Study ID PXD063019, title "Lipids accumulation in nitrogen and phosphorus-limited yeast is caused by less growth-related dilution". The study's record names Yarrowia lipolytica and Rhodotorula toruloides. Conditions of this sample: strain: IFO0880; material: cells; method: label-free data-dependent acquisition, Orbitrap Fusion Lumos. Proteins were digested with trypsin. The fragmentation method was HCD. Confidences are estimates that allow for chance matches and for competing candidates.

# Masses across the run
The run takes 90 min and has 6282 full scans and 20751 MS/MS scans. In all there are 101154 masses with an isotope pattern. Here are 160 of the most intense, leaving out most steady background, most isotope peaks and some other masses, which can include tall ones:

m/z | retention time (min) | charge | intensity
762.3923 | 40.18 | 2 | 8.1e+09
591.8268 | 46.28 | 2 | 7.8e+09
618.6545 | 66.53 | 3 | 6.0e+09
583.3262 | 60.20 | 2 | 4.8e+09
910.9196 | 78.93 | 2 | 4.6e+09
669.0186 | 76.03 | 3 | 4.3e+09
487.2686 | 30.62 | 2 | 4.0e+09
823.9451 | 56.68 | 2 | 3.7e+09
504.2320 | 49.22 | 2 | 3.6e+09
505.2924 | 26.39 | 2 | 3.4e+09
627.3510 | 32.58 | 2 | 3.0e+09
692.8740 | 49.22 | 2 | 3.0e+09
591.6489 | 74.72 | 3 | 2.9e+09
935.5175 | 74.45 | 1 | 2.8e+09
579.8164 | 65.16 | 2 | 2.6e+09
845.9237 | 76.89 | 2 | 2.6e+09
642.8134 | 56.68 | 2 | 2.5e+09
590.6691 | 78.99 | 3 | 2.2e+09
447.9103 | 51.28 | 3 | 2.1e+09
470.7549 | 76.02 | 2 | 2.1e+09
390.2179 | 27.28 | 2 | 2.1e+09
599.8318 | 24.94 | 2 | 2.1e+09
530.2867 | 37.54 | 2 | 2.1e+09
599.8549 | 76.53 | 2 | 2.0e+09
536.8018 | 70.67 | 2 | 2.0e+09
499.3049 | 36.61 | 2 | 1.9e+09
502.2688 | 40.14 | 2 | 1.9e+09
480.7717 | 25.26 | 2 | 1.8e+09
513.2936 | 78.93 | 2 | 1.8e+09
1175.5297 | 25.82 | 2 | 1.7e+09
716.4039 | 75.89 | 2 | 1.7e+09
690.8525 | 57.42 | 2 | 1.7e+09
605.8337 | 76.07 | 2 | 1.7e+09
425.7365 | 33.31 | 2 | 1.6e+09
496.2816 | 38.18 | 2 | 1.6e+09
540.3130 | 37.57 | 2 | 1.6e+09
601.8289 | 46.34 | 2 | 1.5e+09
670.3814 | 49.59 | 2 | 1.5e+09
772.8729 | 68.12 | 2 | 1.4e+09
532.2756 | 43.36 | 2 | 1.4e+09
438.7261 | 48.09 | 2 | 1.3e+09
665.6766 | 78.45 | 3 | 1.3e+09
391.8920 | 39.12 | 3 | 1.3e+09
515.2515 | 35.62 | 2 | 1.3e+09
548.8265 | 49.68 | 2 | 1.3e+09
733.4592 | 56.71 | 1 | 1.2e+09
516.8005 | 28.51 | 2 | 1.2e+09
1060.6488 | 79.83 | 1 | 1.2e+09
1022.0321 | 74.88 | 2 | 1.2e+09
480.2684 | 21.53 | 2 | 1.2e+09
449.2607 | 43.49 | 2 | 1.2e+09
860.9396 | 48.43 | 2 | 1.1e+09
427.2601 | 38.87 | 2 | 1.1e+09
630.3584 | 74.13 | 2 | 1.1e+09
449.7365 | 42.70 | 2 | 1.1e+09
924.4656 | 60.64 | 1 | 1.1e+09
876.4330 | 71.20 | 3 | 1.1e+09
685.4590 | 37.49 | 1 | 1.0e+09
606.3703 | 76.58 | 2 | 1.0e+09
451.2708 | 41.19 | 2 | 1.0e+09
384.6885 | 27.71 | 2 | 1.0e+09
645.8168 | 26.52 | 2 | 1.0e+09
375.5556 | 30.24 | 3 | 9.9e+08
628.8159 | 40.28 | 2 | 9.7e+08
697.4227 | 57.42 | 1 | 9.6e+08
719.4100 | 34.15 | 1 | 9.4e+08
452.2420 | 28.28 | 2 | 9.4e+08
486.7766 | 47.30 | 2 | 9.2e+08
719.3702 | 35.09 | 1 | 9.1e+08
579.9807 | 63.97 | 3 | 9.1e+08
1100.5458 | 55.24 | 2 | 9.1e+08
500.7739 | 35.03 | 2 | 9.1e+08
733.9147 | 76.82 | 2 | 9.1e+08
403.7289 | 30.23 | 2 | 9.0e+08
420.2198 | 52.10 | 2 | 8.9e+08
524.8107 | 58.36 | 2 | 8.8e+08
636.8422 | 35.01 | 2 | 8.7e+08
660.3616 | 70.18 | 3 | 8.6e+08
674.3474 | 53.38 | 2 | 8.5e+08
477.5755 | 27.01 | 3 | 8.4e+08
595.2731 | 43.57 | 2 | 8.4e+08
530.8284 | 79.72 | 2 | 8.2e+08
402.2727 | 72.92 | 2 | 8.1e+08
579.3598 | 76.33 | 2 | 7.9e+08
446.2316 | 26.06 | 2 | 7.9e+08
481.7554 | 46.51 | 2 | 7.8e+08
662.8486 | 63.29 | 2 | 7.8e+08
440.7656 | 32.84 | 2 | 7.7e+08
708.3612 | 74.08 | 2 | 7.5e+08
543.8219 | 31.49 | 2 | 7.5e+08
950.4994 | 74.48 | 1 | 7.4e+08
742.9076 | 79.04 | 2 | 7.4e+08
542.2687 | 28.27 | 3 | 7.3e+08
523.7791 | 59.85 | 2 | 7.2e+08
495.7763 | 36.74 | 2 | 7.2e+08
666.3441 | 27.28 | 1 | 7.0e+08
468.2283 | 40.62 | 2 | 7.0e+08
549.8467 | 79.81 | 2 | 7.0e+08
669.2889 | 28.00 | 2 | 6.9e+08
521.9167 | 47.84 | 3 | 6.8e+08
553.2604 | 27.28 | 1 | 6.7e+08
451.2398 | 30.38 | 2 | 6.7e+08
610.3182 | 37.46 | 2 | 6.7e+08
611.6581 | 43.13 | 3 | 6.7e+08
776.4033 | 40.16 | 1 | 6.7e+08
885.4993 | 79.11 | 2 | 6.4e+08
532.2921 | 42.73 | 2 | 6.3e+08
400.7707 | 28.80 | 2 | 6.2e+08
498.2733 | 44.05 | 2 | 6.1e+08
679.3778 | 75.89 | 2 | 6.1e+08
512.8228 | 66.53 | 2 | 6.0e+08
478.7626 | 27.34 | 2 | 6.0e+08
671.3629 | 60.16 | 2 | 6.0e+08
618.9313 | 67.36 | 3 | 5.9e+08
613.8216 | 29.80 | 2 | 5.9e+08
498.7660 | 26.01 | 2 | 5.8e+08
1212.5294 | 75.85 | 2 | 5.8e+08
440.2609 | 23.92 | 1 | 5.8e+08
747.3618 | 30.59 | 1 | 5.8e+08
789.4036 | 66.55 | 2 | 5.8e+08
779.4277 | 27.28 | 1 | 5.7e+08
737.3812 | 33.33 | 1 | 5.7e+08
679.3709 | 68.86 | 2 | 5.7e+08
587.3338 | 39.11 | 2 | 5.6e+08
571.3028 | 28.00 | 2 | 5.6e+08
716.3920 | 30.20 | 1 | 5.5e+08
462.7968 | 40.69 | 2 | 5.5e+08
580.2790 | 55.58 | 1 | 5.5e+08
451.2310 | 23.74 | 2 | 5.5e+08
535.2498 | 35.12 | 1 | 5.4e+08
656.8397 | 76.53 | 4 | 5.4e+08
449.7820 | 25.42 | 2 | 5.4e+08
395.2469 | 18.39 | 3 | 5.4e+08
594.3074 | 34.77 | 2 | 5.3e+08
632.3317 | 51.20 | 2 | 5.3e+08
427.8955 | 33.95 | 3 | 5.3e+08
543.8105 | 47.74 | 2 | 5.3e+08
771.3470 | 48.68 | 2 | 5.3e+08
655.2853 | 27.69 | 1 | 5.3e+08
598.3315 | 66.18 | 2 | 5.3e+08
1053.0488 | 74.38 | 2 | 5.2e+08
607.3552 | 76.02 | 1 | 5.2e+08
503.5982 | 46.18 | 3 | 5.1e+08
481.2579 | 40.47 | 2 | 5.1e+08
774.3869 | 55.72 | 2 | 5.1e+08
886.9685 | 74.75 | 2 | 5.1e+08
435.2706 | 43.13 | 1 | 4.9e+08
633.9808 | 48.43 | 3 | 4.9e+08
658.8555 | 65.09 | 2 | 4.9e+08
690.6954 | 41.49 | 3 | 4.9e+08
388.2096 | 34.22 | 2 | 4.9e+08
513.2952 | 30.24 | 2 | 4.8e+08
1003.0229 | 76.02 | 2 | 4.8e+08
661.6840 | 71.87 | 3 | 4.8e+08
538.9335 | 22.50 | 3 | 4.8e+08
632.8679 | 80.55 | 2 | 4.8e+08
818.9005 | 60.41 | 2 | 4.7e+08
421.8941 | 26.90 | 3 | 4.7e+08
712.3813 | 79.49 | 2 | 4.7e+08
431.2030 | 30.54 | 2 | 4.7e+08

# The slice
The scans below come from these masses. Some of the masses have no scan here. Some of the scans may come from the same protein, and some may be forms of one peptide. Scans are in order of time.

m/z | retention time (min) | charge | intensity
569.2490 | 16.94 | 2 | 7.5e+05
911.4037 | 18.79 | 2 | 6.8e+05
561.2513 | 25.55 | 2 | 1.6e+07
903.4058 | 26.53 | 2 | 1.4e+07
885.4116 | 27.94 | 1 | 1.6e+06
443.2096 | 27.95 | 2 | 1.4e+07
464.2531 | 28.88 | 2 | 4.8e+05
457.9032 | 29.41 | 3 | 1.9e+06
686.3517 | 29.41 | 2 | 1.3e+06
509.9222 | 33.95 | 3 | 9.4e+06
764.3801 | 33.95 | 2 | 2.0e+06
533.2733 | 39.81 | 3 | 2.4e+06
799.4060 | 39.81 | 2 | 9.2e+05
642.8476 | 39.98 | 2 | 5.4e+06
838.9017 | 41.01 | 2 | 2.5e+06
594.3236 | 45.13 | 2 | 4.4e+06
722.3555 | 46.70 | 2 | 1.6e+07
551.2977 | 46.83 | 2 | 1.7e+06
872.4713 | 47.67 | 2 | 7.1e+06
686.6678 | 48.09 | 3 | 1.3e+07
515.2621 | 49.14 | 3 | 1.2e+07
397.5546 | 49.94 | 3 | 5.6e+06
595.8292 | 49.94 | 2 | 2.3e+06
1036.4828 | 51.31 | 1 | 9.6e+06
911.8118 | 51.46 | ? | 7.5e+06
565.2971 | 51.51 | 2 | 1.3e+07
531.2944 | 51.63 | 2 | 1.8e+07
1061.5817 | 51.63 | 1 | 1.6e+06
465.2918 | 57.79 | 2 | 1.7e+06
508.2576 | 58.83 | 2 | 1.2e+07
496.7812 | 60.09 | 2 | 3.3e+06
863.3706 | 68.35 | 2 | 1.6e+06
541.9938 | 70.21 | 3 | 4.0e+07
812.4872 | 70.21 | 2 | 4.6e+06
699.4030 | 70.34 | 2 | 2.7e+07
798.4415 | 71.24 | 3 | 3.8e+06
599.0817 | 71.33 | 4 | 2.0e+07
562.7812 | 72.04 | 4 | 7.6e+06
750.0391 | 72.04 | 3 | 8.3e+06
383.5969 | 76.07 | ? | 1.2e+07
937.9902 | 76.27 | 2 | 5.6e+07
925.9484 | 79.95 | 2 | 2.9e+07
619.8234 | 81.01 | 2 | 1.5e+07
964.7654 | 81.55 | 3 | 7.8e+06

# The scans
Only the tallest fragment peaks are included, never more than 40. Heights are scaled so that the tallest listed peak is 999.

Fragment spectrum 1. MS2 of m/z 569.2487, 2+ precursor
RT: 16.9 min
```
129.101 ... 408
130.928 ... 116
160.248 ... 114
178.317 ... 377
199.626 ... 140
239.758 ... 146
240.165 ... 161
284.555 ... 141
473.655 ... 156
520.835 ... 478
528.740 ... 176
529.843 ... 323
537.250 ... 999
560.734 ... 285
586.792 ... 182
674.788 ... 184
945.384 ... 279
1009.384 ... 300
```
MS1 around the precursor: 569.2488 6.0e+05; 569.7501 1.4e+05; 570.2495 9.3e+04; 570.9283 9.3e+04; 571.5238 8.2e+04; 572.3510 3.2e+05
Candidate: KGEDVSC(nem)M(ox)K, probability 60% or something unlisted, probability 40%
Peak annotations: y8 1009.38; y1-H2O 129.10; precursor-CH4SO++ 537.25; precursor-NH3++ 560.73

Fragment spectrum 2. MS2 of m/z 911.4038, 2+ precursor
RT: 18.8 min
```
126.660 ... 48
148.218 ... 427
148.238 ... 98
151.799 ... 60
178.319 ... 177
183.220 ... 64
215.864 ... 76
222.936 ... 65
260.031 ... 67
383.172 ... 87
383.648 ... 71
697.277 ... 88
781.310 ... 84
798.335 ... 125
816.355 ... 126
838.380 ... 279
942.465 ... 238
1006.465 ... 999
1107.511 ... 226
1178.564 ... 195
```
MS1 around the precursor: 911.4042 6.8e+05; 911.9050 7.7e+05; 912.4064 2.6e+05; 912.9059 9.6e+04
Candidate: AGGSAGNEATPAPSTSGM(ox)SR, probability 60% or something unlisted, probability 40%
Peak annotations: y8 838.38; y10 1006.47; y11 1107.51; y12 1178.56; b10 816.36; b6-H2O 383.17; b9-H2O 697.28; b10-H2O 798.34

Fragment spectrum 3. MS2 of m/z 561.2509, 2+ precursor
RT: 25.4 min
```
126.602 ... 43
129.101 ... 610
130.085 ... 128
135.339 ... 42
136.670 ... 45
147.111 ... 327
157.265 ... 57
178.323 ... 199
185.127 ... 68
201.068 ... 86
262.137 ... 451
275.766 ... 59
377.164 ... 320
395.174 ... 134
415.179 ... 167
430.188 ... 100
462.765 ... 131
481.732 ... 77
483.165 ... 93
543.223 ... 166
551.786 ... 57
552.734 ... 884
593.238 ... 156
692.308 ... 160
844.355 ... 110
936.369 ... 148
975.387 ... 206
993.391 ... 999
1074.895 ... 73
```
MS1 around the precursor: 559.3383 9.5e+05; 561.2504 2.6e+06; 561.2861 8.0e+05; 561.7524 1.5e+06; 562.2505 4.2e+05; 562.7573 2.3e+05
Candidate: KGEDVSC(nem)MK, probability 99%
Peak annotations: y1 147.11; y4 593.24; y5 692.31; y7 936.37; y8 993.39; b4 430.19; b7 844.36; b8 975.39; y1-H2O 129.10; y1-NH3 130.09; precursor-NH3++ 552.73

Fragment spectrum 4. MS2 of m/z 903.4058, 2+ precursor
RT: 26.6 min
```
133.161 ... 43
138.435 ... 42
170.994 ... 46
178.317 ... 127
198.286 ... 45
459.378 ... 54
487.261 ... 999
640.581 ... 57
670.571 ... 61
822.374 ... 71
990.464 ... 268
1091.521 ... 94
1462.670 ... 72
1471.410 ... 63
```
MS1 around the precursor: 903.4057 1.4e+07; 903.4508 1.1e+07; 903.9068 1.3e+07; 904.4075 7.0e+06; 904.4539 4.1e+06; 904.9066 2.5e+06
Candidate: AGGSAGNEATPAPSTSGMSR, probability 60% or something unlisted, probability 40%
Peak annotations: y8 822.37; y10 990.46; y11 1091.52; y15 1462.67

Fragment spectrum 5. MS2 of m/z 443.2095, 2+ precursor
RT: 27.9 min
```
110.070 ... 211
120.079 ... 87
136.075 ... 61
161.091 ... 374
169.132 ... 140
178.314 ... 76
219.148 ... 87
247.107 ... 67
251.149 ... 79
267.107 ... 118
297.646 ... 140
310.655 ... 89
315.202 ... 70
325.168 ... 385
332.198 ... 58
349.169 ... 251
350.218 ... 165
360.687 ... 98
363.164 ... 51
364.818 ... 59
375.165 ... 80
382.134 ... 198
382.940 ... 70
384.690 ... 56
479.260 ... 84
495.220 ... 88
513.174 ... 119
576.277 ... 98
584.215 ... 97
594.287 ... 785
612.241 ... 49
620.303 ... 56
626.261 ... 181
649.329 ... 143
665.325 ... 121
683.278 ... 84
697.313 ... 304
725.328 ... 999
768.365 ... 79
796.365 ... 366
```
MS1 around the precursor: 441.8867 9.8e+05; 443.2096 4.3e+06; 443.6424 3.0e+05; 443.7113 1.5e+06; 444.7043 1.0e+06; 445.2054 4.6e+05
Candidate: VLHEDMAA, probability 95%
Peak annotations: y2 161.09; b3 350.22; b4 479.26; b5 594.29; b5++ 297.65; b6 725.33; b6++ 363.16; b7 796.37; b5-H2O 576.28; a7 768.37; internal-LH 251.15; internal-HE 267.11; internal-HED 382.13; internal-LHED 495.22; internal-HEDM 513.17; imm H 110.07

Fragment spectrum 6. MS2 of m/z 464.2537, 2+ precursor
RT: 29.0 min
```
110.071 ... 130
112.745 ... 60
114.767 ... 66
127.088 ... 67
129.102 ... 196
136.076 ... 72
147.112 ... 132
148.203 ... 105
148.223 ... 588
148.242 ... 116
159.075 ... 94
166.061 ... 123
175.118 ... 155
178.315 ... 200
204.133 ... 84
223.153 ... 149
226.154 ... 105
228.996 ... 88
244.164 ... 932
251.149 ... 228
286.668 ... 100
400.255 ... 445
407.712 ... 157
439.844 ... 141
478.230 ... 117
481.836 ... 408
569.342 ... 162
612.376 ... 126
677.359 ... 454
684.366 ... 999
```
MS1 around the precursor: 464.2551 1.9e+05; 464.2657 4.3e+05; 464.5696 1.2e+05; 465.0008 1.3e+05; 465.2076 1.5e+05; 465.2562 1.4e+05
Candidate: no peptide assigned

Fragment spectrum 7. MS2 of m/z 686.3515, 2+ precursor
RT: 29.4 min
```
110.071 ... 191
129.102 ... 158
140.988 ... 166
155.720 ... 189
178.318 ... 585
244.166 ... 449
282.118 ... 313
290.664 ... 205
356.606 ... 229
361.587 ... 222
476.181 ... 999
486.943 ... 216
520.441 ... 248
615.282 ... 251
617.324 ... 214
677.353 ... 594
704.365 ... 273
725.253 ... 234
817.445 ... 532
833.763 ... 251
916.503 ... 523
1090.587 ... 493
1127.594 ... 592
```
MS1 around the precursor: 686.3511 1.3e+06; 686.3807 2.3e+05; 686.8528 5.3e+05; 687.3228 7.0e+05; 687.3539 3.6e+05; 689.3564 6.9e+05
Candidate: SGHSSVLSGGSGALR, probability 90%
Peak annotations: y7 617.32; y8 704.37; y9 817.45; y10 916.50; y12 1090.59; b3 282.12; precursor-H2O++ 677.35; imm H 110.07

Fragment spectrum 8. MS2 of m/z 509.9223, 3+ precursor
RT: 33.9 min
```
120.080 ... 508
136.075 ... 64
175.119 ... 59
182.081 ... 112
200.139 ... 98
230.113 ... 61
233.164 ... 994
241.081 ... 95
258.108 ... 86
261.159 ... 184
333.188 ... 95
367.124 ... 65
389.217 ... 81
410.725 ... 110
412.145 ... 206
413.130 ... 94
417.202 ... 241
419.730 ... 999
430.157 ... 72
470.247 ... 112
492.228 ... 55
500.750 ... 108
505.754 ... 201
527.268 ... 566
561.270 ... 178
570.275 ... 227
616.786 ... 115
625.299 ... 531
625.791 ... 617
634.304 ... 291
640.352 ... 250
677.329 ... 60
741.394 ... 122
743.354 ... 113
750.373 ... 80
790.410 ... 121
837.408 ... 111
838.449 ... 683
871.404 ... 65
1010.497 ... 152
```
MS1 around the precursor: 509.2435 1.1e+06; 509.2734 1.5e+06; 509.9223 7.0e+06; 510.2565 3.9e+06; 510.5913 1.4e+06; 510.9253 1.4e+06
Candidate: FIQEGDPTIGHSAR, probability 99%
Peak annotations: y1 175.12; y3 333.19; y4 470.25; y5 527.27; y6 640.35; y7 741.39; y8 838.45; y8++ 419.73; y10 1010.50; y10++ 505.75; y11++ 570.28; y12++ 634.30; b2 261.16; b3 389.22; b13++ 677.33; y8-H2O++ 410.73; y11-H2O++ 561.27; y12-H2O++ 625.30; y12-NH3++ 625.79; a2 233.16; internal-QE-CO 230.11; internal-QE 258.11; internal-QEGD 430.16; imm F 120.08

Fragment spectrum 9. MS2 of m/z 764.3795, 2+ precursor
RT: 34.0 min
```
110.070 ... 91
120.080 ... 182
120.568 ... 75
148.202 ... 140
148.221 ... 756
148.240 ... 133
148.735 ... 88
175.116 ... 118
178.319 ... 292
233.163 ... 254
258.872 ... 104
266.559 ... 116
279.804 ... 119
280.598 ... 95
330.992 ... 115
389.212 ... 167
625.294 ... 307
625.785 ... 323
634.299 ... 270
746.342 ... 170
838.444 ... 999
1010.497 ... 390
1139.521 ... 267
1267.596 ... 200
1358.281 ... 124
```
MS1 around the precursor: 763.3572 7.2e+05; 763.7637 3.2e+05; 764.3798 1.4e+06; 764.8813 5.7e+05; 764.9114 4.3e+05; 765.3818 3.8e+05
The same neutral mass as scan 8, in a different charge state and at about the same time. Recurring here: that scan's b3, y1, y8, y10 and y12++.
Candidate: FIQEGDPTIGHSAR, probability 90%
Peak annotations: y1 175.12; y8 838.44; y10 1010.50; y11 1139.52; y12 1267.60; y12++ 634.30; b3 389.21; y12-H2O++ 625.29; y12-NH3++ 625.79; a2 233.16; imm H 110.07; imm F 120.08

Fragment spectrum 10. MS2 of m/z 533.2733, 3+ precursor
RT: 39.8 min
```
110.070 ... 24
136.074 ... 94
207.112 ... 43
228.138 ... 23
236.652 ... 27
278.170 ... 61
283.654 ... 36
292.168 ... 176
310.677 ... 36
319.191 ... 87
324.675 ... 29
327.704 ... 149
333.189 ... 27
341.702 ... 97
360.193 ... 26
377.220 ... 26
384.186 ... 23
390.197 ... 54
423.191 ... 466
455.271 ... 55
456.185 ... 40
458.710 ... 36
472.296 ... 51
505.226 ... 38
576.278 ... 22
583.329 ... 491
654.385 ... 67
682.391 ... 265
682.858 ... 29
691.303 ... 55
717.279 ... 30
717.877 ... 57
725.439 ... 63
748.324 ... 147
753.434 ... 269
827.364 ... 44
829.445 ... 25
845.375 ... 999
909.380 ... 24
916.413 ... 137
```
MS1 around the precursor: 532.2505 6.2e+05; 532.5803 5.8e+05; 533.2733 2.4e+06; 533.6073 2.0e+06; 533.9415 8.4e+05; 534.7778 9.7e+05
Candidate: ARLNQVAPGWDEGGK, probability 99%
Peak annotations: y4 390.20; y5 505.23; y6 691.30; y7 748.32; y8 845.38; y8++ 423.19; y9 916.41; y9++ 458.71; b4 455.27; b4++ 228.14; b5 583.33; b5++ 292.17; b6 682.39; b6++ 341.70; b7 753.43; b7++ 377.22; y8-H2O 827.36; b5-NH3++ 283.65; b6-NH3++ 333.19; a7 725.44; internal-PGWD 456.19

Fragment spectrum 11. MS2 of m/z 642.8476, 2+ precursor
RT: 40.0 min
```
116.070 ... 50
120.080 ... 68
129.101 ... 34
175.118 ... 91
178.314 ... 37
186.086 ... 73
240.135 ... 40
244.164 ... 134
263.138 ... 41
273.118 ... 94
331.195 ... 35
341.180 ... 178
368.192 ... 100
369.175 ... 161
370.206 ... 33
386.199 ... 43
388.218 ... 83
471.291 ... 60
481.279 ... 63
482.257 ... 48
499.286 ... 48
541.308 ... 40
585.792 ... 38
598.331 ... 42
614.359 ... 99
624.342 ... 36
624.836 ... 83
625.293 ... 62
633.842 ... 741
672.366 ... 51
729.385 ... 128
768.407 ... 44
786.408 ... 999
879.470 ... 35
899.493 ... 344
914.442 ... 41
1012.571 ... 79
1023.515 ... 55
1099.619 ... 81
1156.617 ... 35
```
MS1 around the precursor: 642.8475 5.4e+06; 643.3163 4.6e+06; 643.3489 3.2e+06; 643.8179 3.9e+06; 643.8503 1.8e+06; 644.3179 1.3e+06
Candidate: QGSLLGGGQVGSPK, probability 99%
Peak annotations: y2 244.16; y3 331.20; y4 388.22; y7 672.37; y8 729.39; y9 786.41; y10 899.49; y11 1012.57; y12 1099.62; y13 1156.62; b2 186.09; b3 273.12; b4 386.20; b5 499.29; y1-H2O 129.10; y4-H2O 370.21; y9-H2O 768.41; y12-H2O++ 541.31; b4-H2O 368.19; b4-NH3 369.18; b5-H2O 481.28; b5-NH3 482.26; b10-H2O 879.47; b12-H2O 1023.52; a5 471.29; precursor-H2O++ 633.84; internal-VGSP 341.18

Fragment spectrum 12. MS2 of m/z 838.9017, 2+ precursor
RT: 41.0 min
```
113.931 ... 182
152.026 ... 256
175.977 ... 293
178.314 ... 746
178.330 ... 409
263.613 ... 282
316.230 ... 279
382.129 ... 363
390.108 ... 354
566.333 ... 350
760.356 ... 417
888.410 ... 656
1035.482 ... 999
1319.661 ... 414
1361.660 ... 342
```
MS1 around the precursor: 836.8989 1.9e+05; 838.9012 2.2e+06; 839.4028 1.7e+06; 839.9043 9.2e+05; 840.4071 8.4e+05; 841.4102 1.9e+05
Candidate: ASQAGNIFGAGGGAGAGEGK, probability 60% or something unlisted, probability 40%
Peak annotations: y10 760.36; y12 888.41; y13 1035.48

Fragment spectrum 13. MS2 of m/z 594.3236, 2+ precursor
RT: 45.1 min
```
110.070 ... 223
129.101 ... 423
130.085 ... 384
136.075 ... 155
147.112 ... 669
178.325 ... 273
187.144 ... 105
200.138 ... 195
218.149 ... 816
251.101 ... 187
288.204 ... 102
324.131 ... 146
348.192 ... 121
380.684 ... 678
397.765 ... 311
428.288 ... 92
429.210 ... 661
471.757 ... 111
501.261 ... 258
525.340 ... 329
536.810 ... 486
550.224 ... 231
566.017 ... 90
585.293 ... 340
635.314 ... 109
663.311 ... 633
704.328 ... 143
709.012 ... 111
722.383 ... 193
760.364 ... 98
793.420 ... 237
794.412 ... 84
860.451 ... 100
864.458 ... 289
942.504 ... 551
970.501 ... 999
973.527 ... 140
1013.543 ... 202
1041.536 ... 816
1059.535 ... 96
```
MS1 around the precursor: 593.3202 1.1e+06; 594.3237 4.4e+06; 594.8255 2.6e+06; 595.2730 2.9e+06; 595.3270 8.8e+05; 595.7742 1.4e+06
Candidate: DYDRLPPIAK, probability 99%
Peak annotations: y1 147.11; y2 218.15; y4 428.29; y5 525.34; y7++ 397.77; y9++ 536.81; b4 550.22; b5 663.31; b6 760.36; b6++ 380.68; b7++ 429.21; b8 970.50; b9 1041.54; y1-H2O 129.10; y1-NH3 130.09; y2-H2O 200.14; a2 251.10; a5 635.31; a8 942.50; a9 1013.54; imm Y 136.08

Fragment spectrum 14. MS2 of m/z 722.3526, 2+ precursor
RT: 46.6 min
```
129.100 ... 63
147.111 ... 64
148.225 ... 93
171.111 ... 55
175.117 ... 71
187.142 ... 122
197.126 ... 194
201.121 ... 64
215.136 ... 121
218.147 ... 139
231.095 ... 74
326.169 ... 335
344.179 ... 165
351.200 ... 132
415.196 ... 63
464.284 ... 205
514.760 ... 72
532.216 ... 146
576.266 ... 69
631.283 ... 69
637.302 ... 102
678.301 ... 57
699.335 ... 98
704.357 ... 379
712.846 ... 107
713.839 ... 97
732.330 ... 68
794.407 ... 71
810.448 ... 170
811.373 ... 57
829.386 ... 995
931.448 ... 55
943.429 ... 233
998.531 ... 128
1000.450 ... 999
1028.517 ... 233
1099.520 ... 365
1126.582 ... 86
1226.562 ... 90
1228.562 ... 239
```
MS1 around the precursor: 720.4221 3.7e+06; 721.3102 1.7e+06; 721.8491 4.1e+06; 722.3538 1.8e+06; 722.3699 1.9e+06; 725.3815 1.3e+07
Candidate: LTEVGNPTVC(nem)ER with an M+1 precursor, probability 99%
Peak annotations: y1 175.12; y3 532.22; y4 631.28; y5 732.33; y6 829.39; y6++ 415.20; y7 943.43; y8 1000.45; y9 1099.52; y10 1228.56; b2 215.14; b3 344.18; y6-H2O 811.37; b2-H2O 197.13; b3-H2O 326.17; b8-H2O 794.41; a2 187.14; precursor-H2O++ 712.85; internal-TV 201.12; internal-TE 231.10

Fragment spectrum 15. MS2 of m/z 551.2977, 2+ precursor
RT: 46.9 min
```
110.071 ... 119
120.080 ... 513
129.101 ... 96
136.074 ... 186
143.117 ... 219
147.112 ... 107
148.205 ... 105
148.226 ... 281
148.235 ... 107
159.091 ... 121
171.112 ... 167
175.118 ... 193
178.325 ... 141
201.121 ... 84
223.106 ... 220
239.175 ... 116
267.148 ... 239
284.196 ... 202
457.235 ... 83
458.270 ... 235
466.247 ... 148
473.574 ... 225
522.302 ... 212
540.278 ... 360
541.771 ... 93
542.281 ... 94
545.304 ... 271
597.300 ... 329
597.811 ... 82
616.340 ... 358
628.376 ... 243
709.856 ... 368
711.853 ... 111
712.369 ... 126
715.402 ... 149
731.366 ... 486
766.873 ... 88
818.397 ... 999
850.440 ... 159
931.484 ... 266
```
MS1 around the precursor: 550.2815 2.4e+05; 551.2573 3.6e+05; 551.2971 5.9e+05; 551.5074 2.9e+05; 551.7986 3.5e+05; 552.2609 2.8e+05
Candidate: GLLSDASPVSR, probability 99%
Peak annotations: y1 175.12; y4 458.27; y5 545.30; y6 616.34; y7 731.37; y8 818.40; y9 931.48; y9++ 466.25; b2 171.11; b3 284.20; y9-H2O++ 457.24; a2 143.12; internal-LS 201.12

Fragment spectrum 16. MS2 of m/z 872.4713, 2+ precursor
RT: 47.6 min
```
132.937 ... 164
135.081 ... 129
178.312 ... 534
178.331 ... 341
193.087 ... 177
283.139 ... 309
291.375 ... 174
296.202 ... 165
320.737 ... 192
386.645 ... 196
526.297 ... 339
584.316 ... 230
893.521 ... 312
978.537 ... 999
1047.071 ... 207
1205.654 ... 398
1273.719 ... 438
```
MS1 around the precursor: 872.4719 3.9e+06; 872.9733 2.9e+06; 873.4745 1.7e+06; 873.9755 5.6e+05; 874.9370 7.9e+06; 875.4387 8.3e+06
Candidate: STPANPVVPVANAPPGAGK, probability 60% or something unlisted, probability 40%
Peak annotations: y6 526.30; y11 978.54; y14 1273.72; internal-PAN 283.14

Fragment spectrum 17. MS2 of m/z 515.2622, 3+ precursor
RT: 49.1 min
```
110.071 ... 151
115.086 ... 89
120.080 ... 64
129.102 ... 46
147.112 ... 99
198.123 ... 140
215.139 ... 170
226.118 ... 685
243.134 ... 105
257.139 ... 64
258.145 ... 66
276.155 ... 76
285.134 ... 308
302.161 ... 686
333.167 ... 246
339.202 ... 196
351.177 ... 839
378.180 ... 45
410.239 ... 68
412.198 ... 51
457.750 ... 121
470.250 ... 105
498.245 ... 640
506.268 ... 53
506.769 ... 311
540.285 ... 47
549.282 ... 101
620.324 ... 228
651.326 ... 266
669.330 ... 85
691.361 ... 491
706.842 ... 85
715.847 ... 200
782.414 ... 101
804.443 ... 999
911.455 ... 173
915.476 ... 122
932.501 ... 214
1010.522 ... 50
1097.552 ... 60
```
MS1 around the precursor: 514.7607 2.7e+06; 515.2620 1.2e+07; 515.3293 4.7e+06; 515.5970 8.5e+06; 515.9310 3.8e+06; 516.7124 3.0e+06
Candidate: IEGFSVEIEQHQK, probability 99%
Peak annotations: y1 147.11; y4 540.29; y5 669.33; y6 782.41; y7 911.46; y8 1010.52; y9 1097.55; y9++ 549.28; y11++ 651.33; y12++ 715.85; b2 243.13; y1-H2O 129.10; y2-NH3 258.15; y12-H2O++ 706.84; a2 215.14; imm H 110.07; imm F 120.08

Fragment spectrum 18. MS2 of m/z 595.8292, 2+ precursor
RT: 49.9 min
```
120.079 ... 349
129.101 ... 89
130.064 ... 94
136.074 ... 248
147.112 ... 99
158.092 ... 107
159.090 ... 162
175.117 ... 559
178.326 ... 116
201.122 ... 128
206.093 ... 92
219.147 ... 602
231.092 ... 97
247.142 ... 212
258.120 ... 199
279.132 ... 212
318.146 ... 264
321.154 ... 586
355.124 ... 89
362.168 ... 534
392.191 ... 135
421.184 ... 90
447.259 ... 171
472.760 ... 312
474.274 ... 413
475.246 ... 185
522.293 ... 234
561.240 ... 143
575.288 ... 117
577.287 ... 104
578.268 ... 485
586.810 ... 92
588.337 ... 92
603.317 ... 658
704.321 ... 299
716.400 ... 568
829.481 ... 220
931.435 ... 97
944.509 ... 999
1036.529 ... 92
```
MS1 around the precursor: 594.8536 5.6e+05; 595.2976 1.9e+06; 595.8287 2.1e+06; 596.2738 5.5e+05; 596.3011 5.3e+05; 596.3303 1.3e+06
Candidate: FVDLLEGGGRK, probability 99%
Peak annotations: y1 147.11; y5 474.27; y6 603.32; y7 716.40; y8 829.48; y9 944.51; y9++ 472.76; y10++ 522.29; b2 247.14; b3 362.17; b5 588.34; y1-H2O 129.10; a2 219.15; imm F 120.08

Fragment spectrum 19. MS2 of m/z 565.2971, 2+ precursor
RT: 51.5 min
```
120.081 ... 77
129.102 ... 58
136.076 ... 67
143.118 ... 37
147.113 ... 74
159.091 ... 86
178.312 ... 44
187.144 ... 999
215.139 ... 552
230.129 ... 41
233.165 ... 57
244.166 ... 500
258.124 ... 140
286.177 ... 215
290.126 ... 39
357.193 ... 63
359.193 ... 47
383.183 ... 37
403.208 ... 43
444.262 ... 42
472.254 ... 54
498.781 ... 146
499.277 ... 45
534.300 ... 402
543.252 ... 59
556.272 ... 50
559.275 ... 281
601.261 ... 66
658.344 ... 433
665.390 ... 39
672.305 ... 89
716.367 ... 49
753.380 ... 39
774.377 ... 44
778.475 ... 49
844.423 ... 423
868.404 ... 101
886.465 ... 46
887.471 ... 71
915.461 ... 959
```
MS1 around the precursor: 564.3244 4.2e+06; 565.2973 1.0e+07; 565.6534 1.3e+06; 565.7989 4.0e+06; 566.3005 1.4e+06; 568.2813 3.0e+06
Candidate: TLAWVAEDPK, probability 99%
Peak annotations: y1 147.11; y2 244.17; y3 359.19; y5 559.28; y6 658.34; y7 844.42; y8 915.46; b2 215.14; b3 286.18; b4 472.25; y1-H2O 129.10; a2 187.14; a4 444.26; internal-AW-CO 230.13; internal-AW 258.12; internal-AWV 357.19; imm W 159.09

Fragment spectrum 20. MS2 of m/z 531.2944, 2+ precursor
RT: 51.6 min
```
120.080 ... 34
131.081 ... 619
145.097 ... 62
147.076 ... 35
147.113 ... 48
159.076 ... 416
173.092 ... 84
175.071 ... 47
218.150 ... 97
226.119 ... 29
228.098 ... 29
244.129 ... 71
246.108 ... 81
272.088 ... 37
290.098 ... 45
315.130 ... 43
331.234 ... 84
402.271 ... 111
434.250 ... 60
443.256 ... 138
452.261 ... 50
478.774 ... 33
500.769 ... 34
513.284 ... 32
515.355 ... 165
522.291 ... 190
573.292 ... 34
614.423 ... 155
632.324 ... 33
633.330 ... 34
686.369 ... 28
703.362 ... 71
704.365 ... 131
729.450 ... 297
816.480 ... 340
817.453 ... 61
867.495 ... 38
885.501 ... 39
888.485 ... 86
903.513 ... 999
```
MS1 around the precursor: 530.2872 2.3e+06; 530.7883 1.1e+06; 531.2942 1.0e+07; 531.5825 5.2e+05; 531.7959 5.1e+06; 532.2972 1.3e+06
Candidate: SASSDVLALAK, probability 99%
Peak annotations: y1 147.11; y2 218.15; y3 331.23; y4 402.27; y5 515.36; y6 614.42; y7 729.45; y8 816.48; y9 903.51; y9++ 452.26; b2 159.08; b3 246.11; y9-H2O 885.50; y9-H2O++ 443.26; y10-H2O++ 478.77; b3-H2O 228.10; b4-H2O 315.13; a2 131.08; precursor-H2O++ 522.29; internal-SS-CO 147.08; internal-SS 175.07; internal-SSD-H2O 272.09; internal-SSD 290.10

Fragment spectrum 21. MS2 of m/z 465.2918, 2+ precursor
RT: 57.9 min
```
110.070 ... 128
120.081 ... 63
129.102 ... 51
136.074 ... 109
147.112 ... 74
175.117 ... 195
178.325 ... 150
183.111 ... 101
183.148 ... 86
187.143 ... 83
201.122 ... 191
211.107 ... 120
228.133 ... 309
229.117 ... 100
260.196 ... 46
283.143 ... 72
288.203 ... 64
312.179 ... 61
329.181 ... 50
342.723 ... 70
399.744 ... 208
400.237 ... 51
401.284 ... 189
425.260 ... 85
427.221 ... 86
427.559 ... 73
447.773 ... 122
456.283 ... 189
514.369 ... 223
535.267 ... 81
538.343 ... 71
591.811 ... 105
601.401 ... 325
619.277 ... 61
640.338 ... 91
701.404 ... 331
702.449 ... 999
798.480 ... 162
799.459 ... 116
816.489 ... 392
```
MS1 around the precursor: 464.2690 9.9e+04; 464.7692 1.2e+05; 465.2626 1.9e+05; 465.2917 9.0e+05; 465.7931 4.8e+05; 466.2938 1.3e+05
Candidate: LNTSLLLR, probability 99%
Peak annotations: y1 175.12; y2 288.20; y3 401.28; y4 514.37; y5 601.40; y6 702.45; y7 816.49; b2 228.13; b3 329.18; y6-H2O++ 342.72; y7-H2O 798.48; y7-NH3 799.46; y7-H2O++ 399.74; y7-NH3++ 400.24; b2-NH3 211.11; precursor-H2O++ 456.28; internal-SL-H2O 183.11; internal-SL 201.12

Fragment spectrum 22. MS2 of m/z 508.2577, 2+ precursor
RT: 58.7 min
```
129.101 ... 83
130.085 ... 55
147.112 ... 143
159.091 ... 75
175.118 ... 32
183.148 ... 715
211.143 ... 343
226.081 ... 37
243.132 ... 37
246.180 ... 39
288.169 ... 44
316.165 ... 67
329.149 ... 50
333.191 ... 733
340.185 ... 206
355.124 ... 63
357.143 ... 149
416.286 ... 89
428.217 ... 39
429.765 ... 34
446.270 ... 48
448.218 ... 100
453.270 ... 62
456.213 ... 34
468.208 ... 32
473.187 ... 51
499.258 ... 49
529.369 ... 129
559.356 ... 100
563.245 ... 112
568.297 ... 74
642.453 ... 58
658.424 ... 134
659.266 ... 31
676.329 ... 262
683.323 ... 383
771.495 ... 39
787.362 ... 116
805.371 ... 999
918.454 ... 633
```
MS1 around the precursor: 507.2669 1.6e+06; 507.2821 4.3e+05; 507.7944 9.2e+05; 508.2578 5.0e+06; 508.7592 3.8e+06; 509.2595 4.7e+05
Candidate: PLELDDWK, probability 99%
Peak annotations: y1 147.11; y2 333.19; y3 448.22; y4 563.25; y5 676.33; y6 805.37; y7 918.45; b2 211.14; b3 340.19; b4 453.27; b5 568.30; b6 683.32; y1-H2O 129.10; y1-NH3 130.09; y2-NH3 316.17; y6-H2O 787.36; a2 183.15; internal-LE 243.13; internal-ELDD 473.19; imm W 159.09

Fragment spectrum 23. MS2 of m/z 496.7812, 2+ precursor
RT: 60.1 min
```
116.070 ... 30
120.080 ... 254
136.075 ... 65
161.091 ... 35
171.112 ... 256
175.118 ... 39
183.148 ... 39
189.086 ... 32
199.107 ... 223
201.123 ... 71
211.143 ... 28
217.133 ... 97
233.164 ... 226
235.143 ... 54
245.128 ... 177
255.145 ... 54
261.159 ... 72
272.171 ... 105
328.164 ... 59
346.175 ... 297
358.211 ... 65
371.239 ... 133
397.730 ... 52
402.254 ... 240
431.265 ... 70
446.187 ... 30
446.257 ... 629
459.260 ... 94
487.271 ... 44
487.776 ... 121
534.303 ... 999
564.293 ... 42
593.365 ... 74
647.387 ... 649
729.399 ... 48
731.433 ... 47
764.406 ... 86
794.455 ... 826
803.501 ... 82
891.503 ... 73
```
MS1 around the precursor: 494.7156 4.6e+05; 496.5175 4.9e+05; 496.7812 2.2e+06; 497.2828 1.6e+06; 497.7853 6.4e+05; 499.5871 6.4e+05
Candidate: TPFIYVPR, probability 99%
Peak annotations: y1 175.12; y2 272.17; y3 371.24; y4 534.30; y5 647.39; y6 794.46; y6++ 397.73; y7 891.50; y7++ 446.26; b2 199.11; b3 346.18; b4 459.26; y2-NH3 255.15; b3-H2O 328.16; a2 171.11; a4 431.27; precursor-H2O++ 487.78; internal-PF-CO 217.13; internal-FI-CO 233.16; internal-PF 245.13; internal-FI 261.16; internal-PFI 358.21; imm F 120.08; imm Y 136.08

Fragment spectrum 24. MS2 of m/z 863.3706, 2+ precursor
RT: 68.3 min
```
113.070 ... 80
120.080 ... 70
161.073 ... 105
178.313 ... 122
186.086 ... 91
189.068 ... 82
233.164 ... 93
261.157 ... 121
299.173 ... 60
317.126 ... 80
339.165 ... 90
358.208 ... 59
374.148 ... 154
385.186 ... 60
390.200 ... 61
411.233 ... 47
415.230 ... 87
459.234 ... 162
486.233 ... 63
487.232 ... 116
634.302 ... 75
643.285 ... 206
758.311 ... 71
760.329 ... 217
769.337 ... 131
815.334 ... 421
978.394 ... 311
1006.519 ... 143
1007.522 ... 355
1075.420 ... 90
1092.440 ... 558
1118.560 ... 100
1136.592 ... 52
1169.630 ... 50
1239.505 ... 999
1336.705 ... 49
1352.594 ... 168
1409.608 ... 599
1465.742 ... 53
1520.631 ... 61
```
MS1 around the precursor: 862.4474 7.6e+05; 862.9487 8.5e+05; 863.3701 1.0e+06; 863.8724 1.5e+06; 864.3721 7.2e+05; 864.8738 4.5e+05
Candidate: GMQGLFNYGDC(nem)GPNK, probability 99%
Peak annotations: y2 261.16; y3 358.21; y4 415.23; y5 643.29; y6 758.31; y7 815.33; y8 978.39; y9 1092.44; y10 1239.51; y11 1352.59; y12 1409.61; y13++ 769.34; b2 189.07; b3 317.13; b4 374.15; b5 487.23; b6 634.30; y9-NH3 1075.42; y13-NH3 1520.63; y13-H2O++ 760.33; a2 161.07; a5 459.23; internal-QG 186.09; internal-QGL 299.17; imm F 120.08

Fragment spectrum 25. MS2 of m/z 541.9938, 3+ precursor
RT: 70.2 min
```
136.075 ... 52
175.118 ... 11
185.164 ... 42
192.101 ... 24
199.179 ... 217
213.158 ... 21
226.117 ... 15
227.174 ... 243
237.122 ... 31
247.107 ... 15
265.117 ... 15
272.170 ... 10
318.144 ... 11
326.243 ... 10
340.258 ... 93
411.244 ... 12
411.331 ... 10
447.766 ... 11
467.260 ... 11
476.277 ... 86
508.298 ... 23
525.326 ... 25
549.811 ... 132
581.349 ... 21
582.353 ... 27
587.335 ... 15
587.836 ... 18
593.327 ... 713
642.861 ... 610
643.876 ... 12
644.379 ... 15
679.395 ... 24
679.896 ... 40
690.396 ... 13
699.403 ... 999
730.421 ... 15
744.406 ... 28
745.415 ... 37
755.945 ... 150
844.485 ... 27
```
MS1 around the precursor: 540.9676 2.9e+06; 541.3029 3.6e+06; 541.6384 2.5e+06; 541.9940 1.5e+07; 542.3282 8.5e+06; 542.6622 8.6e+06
Candidate: ILLVSFGGQAIPRPR, probability 99%
Peak annotations: y1 175.12; y2 272.17; y4 525.33; y8++ 447.77; y9++ 476.28; y10++ 549.81; y11++ 593.33; y12++ 642.86; y13++ 699.40; y14++ 755.95; b2 227.17; b3 340.26; y3-NH3 411.24; y4-NH3 508.30; y13-H2O++ 690.40; a2 199.18; internal-LV-CO 185.16; internal-LV 213.16; internal-LLV 326.24

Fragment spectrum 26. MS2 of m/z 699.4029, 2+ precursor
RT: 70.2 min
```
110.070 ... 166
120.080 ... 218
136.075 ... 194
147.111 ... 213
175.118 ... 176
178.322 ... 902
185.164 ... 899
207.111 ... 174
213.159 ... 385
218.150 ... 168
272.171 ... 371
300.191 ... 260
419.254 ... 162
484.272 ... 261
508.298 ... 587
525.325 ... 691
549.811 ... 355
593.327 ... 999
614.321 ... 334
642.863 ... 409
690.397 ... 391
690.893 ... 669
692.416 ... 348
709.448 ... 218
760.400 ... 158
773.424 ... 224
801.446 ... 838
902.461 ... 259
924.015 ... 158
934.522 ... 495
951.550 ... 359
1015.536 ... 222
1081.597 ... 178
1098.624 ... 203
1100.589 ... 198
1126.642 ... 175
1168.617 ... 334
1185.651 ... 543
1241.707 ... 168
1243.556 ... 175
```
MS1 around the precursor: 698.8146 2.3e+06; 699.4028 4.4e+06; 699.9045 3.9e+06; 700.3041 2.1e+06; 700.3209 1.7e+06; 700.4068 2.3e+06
Relative to scan 25, the neutral mass is about 226.17 Da lighter. The peaks in common include scan 25's y1, y2, y4, y10++, y11++ and y12++.
Candidate: LVSFGGQAIPRPR, probability 99%
Peak annotations: y1 175.12; y2 272.17; y4 525.33; y6 709.45; y7++ 419.25; y9 951.55; y10 1098.62; y10++ 549.81; y11 1185.65; y11++ 593.33; y12++ 642.86; b2 213.16; b3 300.19; b8 760.40; b11 1126.64; y4-NH3 508.30; y6-NH3 692.42; y9-NH3 934.52; y10-NH3 1081.60; y11-NH3 1168.62; a2 185.16; precursor-H2O++ 690.40; precursor-NH3++ 690.89; imm F 120.08

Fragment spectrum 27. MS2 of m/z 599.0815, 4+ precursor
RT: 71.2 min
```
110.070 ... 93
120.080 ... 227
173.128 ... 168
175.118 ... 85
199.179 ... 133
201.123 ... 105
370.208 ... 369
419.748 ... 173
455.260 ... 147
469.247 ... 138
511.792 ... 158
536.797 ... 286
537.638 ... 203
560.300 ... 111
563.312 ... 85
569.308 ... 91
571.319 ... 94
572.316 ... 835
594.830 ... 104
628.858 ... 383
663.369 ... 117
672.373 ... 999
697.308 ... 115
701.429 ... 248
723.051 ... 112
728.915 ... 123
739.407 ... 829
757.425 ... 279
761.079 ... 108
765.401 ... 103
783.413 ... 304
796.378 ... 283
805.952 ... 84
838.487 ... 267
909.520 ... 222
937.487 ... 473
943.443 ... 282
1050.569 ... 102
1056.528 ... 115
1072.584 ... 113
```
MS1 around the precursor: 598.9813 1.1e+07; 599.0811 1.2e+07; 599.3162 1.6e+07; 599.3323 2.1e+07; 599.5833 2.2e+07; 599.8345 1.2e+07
Candidate: LLGHFGTGPGLSLAYAHTQALIR, probability 99%
Peak annotations: y1 175.12; y6 701.43; y7 838.49; y7++ 419.75; y8 909.52; y9 1072.58; y9++ 536.80; y10++ 572.32; y11++ 628.86; y12++ 672.37; y13++ 728.92; y14++ 757.43; y15++ 805.95; y15+++ 537.64; y21+++ 723.05; b8 783.41; b10 937.49; b10++ 469.25; b11 1050.57; b12++ 569.31; y10-H2O++ 563.31; y12-H2O++ 663.37; b8-H2O 765.40; b12-H2O++ 560.30; a2 199.18; precursor-NH3++++ 594.83; internal-LS-CO 173.13; internal-LS 201.12; imm H 110.07; imm F 120.08

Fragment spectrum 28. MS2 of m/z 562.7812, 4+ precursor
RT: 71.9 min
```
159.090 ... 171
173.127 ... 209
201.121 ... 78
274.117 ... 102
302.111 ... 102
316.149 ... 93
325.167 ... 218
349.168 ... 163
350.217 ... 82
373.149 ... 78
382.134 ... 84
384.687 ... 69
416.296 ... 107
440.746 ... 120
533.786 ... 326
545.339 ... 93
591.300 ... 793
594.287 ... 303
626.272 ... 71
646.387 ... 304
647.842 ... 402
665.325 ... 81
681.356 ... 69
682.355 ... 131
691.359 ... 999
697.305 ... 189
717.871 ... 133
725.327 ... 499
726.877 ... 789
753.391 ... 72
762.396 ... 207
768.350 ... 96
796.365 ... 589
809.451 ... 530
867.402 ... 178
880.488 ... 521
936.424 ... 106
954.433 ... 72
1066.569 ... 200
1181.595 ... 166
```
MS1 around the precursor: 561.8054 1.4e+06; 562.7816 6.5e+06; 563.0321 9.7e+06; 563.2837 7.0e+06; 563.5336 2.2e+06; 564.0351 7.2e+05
Relative to scan 5, this peptide measures about 1362.69 Da heavier. The peaks in common include that scan's b3, b5, b6 and b7.
Candidate: VLHEDMAASLDWAYTEIRK, probability 99%
Peak annotations: y3 416.30; y4 545.34; y5 646.39; y6 809.45; y7 880.49; y7++ 440.75; y8 1066.57; y8++ 533.79; y9 1181.60; y9++ 591.30; y10++ 647.84; y11++ 691.36; y12++ 726.88; y13++ 762.40; b3 350.22; b5 594.29; b6 725.33; b7 796.37; b8 867.40; b9 954.43; y11-H2O++ 682.36; y12-H2O++ 717.87; y13-H2O++ 753.39; b9-H2O 936.42; internal-SL-CO 173.13; internal-SL 201.12; internal-DW-CO 274.12; internal-DW 302.11; internal-SLD 316.15; internal-DWA 373.15; internal-HED 382.13; imm W 159.09

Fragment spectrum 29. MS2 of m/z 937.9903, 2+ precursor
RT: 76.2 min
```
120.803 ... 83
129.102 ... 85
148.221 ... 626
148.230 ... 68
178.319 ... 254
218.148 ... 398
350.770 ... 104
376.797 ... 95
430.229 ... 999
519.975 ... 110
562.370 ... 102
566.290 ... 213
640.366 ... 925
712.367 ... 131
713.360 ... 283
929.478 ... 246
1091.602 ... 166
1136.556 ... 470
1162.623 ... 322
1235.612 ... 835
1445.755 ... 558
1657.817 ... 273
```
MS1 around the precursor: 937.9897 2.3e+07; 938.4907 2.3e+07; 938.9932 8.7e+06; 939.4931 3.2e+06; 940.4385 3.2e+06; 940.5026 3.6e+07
Candidate: (pyro)-QLLNNFASHQVPLPDAK, probability 99%
Peak annotations: y2 218.15; y4 430.23; y6 640.37; y10 1091.60; y11 1162.62; y13++ 712.37; b5 566.29; b6 713.36; b10 1136.56; b11 1235.61; b13 1445.76; b15 1657.82; y1-H2O 129.10; precursor-NH3++ 929.48

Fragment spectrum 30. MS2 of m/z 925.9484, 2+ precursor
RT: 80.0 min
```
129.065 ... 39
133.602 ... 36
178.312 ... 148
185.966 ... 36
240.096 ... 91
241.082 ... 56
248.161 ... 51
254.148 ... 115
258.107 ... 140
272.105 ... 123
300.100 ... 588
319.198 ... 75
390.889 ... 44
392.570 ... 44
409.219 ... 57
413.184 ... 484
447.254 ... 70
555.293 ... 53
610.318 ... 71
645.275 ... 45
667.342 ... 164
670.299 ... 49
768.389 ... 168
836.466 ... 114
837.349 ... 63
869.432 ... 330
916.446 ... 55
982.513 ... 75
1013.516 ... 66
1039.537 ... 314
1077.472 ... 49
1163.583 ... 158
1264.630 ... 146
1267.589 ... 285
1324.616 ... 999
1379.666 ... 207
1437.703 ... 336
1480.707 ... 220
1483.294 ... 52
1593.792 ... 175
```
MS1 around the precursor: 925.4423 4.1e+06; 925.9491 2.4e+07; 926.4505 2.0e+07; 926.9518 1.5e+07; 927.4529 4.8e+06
Candidate: EQLTDTC(nem)VNSLLAYR, probability 99%
Peak annotations: y3 409.22; y7 836.47; y9 1163.58; y10 1264.63; y11 1379.67; y12 1480.71; y13 1593.79; b2 258.11; b2-H2O 240.10; b2-NH3 241.08; b6-H2O 670.30
Further peaks fit a co-eluting peptide: AC(nem)LLGC(nem)GLTTGYGAATK [z=2] - y2 248.16; b2 300.10; y3 319.20; b3 413.18; y5 447.25; y6 610.32; y7 667.34; y8 768.39; y9 869.43; y10 982.51; y11 1039.54; y12 1267.59; y13 1324.62; y14 1437.70

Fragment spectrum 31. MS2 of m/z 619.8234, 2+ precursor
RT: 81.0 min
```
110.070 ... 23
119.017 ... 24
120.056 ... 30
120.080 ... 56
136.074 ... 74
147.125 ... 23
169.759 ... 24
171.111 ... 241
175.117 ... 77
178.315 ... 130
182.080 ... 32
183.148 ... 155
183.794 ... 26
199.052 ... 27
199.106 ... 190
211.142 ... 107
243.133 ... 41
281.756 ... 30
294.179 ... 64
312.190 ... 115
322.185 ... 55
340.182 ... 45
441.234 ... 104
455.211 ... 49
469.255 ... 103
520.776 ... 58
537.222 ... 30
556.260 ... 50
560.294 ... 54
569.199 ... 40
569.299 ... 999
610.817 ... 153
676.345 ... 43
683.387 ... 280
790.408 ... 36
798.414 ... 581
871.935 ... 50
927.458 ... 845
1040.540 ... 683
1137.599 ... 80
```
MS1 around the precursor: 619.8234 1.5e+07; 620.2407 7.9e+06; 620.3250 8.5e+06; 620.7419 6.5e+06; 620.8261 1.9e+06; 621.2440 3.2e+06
Candidate: TPLEDLTFFR, probability 99%
Peak annotations: y1 175.12; y2 322.19; y3 469.26; y5 683.39; y6 798.41; y7 927.46; y8 1040.54; y8++ 520.78; y9 1137.60; y9++ 569.30; b2 199.11; b3 312.19; b4 441.23; b5 556.26; y9-H2O++ 560.29; b3-H2O 294.18; a2 171.11; precursor-H2O++ 610.82; internal-PL-CO 183.15; internal-PL 211.14; internal-LE 243.13; internal-PLED 455.21; imm F 120.08

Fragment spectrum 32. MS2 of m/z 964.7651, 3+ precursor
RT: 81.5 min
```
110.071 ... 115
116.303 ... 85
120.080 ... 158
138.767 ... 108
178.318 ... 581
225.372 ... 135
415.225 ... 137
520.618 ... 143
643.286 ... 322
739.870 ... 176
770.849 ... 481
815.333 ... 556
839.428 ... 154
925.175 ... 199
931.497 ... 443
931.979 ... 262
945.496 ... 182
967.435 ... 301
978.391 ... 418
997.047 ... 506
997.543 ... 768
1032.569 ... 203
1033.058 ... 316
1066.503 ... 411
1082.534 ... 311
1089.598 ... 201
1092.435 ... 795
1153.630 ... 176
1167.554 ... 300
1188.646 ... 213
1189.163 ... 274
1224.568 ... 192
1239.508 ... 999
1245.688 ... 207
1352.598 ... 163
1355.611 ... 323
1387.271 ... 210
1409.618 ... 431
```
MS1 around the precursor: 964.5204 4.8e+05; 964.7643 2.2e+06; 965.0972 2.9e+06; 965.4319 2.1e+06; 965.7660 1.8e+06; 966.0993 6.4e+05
Against scan 24, this peptide measures about 1166.55 Da heavier. Recurring here: scan 24's y4, y5, y7, y8, y9, y10, y11 and y12. Moved by the same mass: scan 24's b2 to 1355.61 (b12 here).
Candidate: LSATYHMYVTGMQGLFNYGDC(nem)GPNK, probability 99%
Peak annotations: y4 415.23; y5 643.29; y7 815.33; y8 978.39; y9 1092.44; y10 1239.51; y11 1352.60; y12 1409.62; b8 967.44; b9 1066.50; b10 1167.55; b11 1224.57; b12 1355.61; b14++ 770.85; imm H 110.07; imm F 120.08

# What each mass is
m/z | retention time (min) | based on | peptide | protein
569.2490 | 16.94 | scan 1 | KGEDVSC(nem)M(ox)K (uncertain) | BY PROTMAP: gi|647398297|emb|CDR42071.1| RHTO0S06e09450g1_1 [Rhodosporidium toruloides] (A0A0K3CBI4), if the peptide is right
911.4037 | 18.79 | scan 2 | AGGSAGNEATPAPSTSGM(ox)SR (uncertain) | Vacuolar import and degradation protein 21 (A0A0K3CKG9), if the peptide is right
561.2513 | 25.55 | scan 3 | KGEDVSC(nem)MK | BY PROTMAP: gi|647398297|emb|CDR42071.1| RHTO0S06e09450g1_1 [Rhodosporidium toruloides] (A0A0K3CBI4)
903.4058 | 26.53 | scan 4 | AGGSAGNEATPAPSTSGMSR (uncertain) | Vacuolar import and degradation protein 21 (A0A0K3CKG9), if the peptide is right
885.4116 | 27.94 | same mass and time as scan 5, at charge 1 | VLHEDMAA | BY PROTMAP: gi|647398297|emb|CDR42071.1| RHTO0S06e09450g1_1 [Rhodosporidium toruloides] (A0A0K3CBI4)
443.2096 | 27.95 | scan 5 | VLHEDMAA | BY PROTMAP: gi|647398297|emb|CDR42071.1| RHTO0S06e09450g1_1 [Rhodosporidium toruloides] (A0A0K3CBI4)
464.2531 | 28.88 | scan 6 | unassigned | -
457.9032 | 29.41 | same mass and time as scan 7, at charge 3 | SGHSSVLSGGSGALR | GTPase activating protein (A0A2T0A022)
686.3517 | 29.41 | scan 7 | SGHSSVLSGGSGALR | GTPase activating protein (A0A2T0A022)
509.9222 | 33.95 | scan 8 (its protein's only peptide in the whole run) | FIQEGDPTIGHSAR | BY PROTMAP: gi|472586307|gb|EMS23835.1| RNA exonuclease 1 [Rhodosporidium toruloides NP11] gi|647397606|emb|CDR40775.1| RHTO0S05e07140g1_1 [Rhodosporidium toruloides] (A0A0K3CN62) (rests on one peptide)
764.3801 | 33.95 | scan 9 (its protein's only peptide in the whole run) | FIQEGDPTIGHSAR | BY PROTMAP: gi|472586307|gb|EMS23835.1| RNA exonuclease 1 [Rhodosporidium toruloides NP11] gi|647397606|emb|CDR40775.1| RHTO0S05e07140g1_1 [Rhodosporidium toruloides] (A0A0K3CN62) (rests on one peptide)
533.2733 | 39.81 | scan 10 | ARLNQVAPGWDEGGK | Uncharacterized protein (A0A0K3CLN6)
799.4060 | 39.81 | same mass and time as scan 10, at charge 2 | ARLNQVAPGWDEGGK | Uncharacterized protein (A0A0K3CLN6)
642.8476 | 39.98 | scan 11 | QGSLLGGGQVGSPK | Uncharacterized protein (A0A0K3CLN6)
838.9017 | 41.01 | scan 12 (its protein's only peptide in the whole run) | ASQAGNIFGAGGGAGAGEGK (uncertain) | Proteophosphoglycan 5 (A0A2S9ZYL3), if the peptide is right (rests on one peptide)
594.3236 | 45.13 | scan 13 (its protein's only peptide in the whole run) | DYDRLPPIAK | Saccharopine dehydrogenase NADP binding domain-containing protein (A0A0K3CK17) (rests on one peptide)
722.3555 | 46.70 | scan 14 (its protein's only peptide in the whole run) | LTEVGNPTVC(nem)ER with an M+1 precursor | BY PROTMAP: gi|472586307|gb|EMS23835.1| RNA exonuclease 1 [Rhodosporidium toruloides NP11] gi|647397606|emb|CDR40775.1| RHTO0S05e07140g1_1 [Rhodosporidium toruloides] (A0A0K3CN62) (rests on one peptide)
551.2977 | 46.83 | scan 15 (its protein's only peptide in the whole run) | GLLSDASPVSR | Lysosomal dipeptide transporter MFSD1 (A0A061AKR7) (rests on one peptide)
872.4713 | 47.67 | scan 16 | STPANPVVPVANAPPGAGK (uncertain) | Vacuolar import and degradation protein 21 (A0A0K3CKG9), if the peptide is right
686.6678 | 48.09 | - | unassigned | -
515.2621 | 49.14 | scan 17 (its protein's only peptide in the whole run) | IEGFSVEIEQHQK | Structural maintenance of chromosomes protein 4 (A0A0K3CPZ1) (rests on one peptide)
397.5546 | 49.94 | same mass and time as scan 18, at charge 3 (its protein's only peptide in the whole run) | FVDLLEGGGRK | GTP cyclohydrolase 1 type 2/Nif3 (A0A2S9ZZE5) (rests on one peptide)
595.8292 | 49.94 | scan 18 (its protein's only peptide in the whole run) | FVDLLEGGGRK | GTP cyclohydrolase 1 type 2/Nif3 (A0A2S9ZZE5) (rests on one peptide)
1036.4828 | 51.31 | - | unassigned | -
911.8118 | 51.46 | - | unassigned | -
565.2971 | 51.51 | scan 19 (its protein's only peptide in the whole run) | TLAWVAEDPK | Protein farnesyltransferase subunit beta (A0A2T0A7Z9) (rests on one peptide)
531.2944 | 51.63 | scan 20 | SASSDVLALAK | Cytochrome b-c1 complex subunit Rieske, mitochondrial (A0A0K3CGZ5)
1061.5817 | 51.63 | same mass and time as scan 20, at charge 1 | SASSDVLALAK | Cytochrome b-c1 complex subunit Rieske, mitochondrial (A0A0K3CGZ5)
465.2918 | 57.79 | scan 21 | LNTSLLLR | Vacuolar import and degradation protein 21 (A0A0K3CKG9)
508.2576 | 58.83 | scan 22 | PLELDDWK | BY PROTMAP: gi|647398297|emb|CDR42071.1| RHTO0S06e09450g1_1 [Rhodosporidium toruloides] (A0A0K3CBI4)
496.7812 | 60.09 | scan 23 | TPFIYVPR | BY PROTMAP: gi|472584037|gb|EMS21653.1| L-arabinokinase [Rhodosporidium toruloides NP11] gi|647400321|emb|CDR45695.1| RHTO0S11e03422g1_1 [Rhodosporidium toruloides] (A0A0K3CF54)
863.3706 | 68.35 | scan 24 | GMQGLFNYGDC(nem)GPNK | Heparinase II/III-like C-terminal domain-containing protein (A0A2T0ABP9)
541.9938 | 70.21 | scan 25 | ILLVSFGGQAIPRPR | BY PROTMAP: gi|472584037|gb|EMS21653.1| L-arabinokinase [Rhodosporidium toruloides NP11] gi|647400321|emb|CDR45695.1| RHTO0S11e03422g1_1 [Rhodosporidium toruloides] (A0A0K3CF54)
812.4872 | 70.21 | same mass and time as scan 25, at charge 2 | ILLVSFGGQAIPRPR | BY PROTMAP: gi|472584037|gb|EMS21653.1| L-arabinokinase [Rhodosporidium toruloides NP11] gi|647400321|emb|CDR45695.1| RHTO0S11e03422g1_1 [Rhodosporidium toruloides] (A0A0K3CF54)
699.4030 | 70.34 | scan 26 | LVSFGGQAIPRPR | BY PROTMAP: gi|472584037|gb|EMS21653.1| L-arabinokinase [Rhodosporidium toruloides NP11] gi|647400321|emb|CDR45695.1| RHTO0S11e03422g1_1 [Rhodosporidium toruloides] (A0A0K3CF54)
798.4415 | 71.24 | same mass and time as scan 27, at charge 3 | LLGHFGTGPGLSLAYAHTQALIR | BY PROTMAP: gi|647398297|emb|CDR42071.1| RHTO0S06e09450g1_1 [Rhodosporidium toruloides] (A0A0K3CBI4)
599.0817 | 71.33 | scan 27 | LLGHFGTGPGLSLAYAHTQALIR | BY PROTMAP: gi|647398297|emb|CDR42071.1| RHTO0S06e09450g1_1 [Rhodosporidium toruloides] (A0A0K3CBI4)
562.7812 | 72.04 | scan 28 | VLHEDMAASLDWAYTEIRK | BY PROTMAP: gi|647398297|emb|CDR42071.1| RHTO0S06e09450g1_1 [Rhodosporidium toruloides] (A0A0K3CBI4)
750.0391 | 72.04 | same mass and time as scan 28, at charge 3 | VLHEDMAASLDWAYTEIRK | BY PROTMAP: gi|647398297|emb|CDR42071.1| RHTO0S06e09450g1_1 [Rhodosporidium toruloides] (A0A0K3CBI4)
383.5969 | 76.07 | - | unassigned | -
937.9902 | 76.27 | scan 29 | (pyro)-QLLNNFASHQVPLPDAK | BY PROTMAP: gi|647398297|emb|CDR42071.1| RHTO0S06e09450g1_1 [Rhodosporidium toruloides] (A0A0K3CBI4)
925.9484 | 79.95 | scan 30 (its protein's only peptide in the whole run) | EQLTDTC(nem)VNSLLAYR | Protein transporter SEC24 (A0A0K3CIY3) (rests on one peptide)
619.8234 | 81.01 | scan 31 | TPLEDLTFFR | GTPase activating protein (A0A2T0A022)
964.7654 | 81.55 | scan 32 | LSATYHMYVTGMQGLFNYGDC(nem)GPNK | Heparinase II/III-like C-terminal domain-containing protein (A0A2T0ABP9)

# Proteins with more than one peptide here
- Scans 3, 5, 22, 27, 28 and 29: 6 peptides of BY PROTMAP: gi|647398297|emb|CDR42071.1| RHTO0S06e09450g1_1 [Rhodosporidium toruloides] (FGENESH: predicted gene_3.560, A0A0K3CBI4). These scans cover residues 85-107, 296-314, 352-368, 431-438 and 444-452 of its 866 residues. Scan 1 may belong here too.
- Scans 7 and 31: 2 peptides of GTPase activating protein (AAT19DRAFT_10181, A0A2T0A022). These scans cover residues 185-194 and 223-237 of its 1694 residues.
- Scans 8, 9 and 14: 2 peptides of BY PROTMAP: gi|472586307|gb|EMS23835.1| RNA exonuclease 1 [Rhodosporidium toruloides NP11] gi|647397606|emb|CDR40775.1| RHTO0S05e07140g1_1 [Rhodosporidium toruloides] (FGENESH: predicted gene_12.153, A0A0K3CN62). These scans cover residues 268-279 and 500-513 of its 535 residues.
- Scans 10 and 11: 2 peptides of Uncharacterized protein (FGENESH: predicted gene_10.48, A0A0K3CLN6). These scans cover residues 94-108 and 157-170 of its 215 residues.
- Scans 23, 25 and 26: 3 peptides of BY PROTMAP: gi|472584037|gb|EMS21653.1| L-arabinokinase [Rhodosporidium toruloides NP11] gi|647400321|emb|CDR45695.1| RHTO0S11e03422g1_1 [Rhodosporidium toruloides] (FGENESH: predicted gene_3.128, A0A0K3CF54). These scans cover residues 294-308 and 406-413 of its 491 residues.
- Scans 24 and 32: 2 peptides of Heparinase II/III-like C-terminal domain-containing protein (AAT19DRAFT_14453, A0A2T0ABP9). These scans cover residues 441-465 of its 810 residues.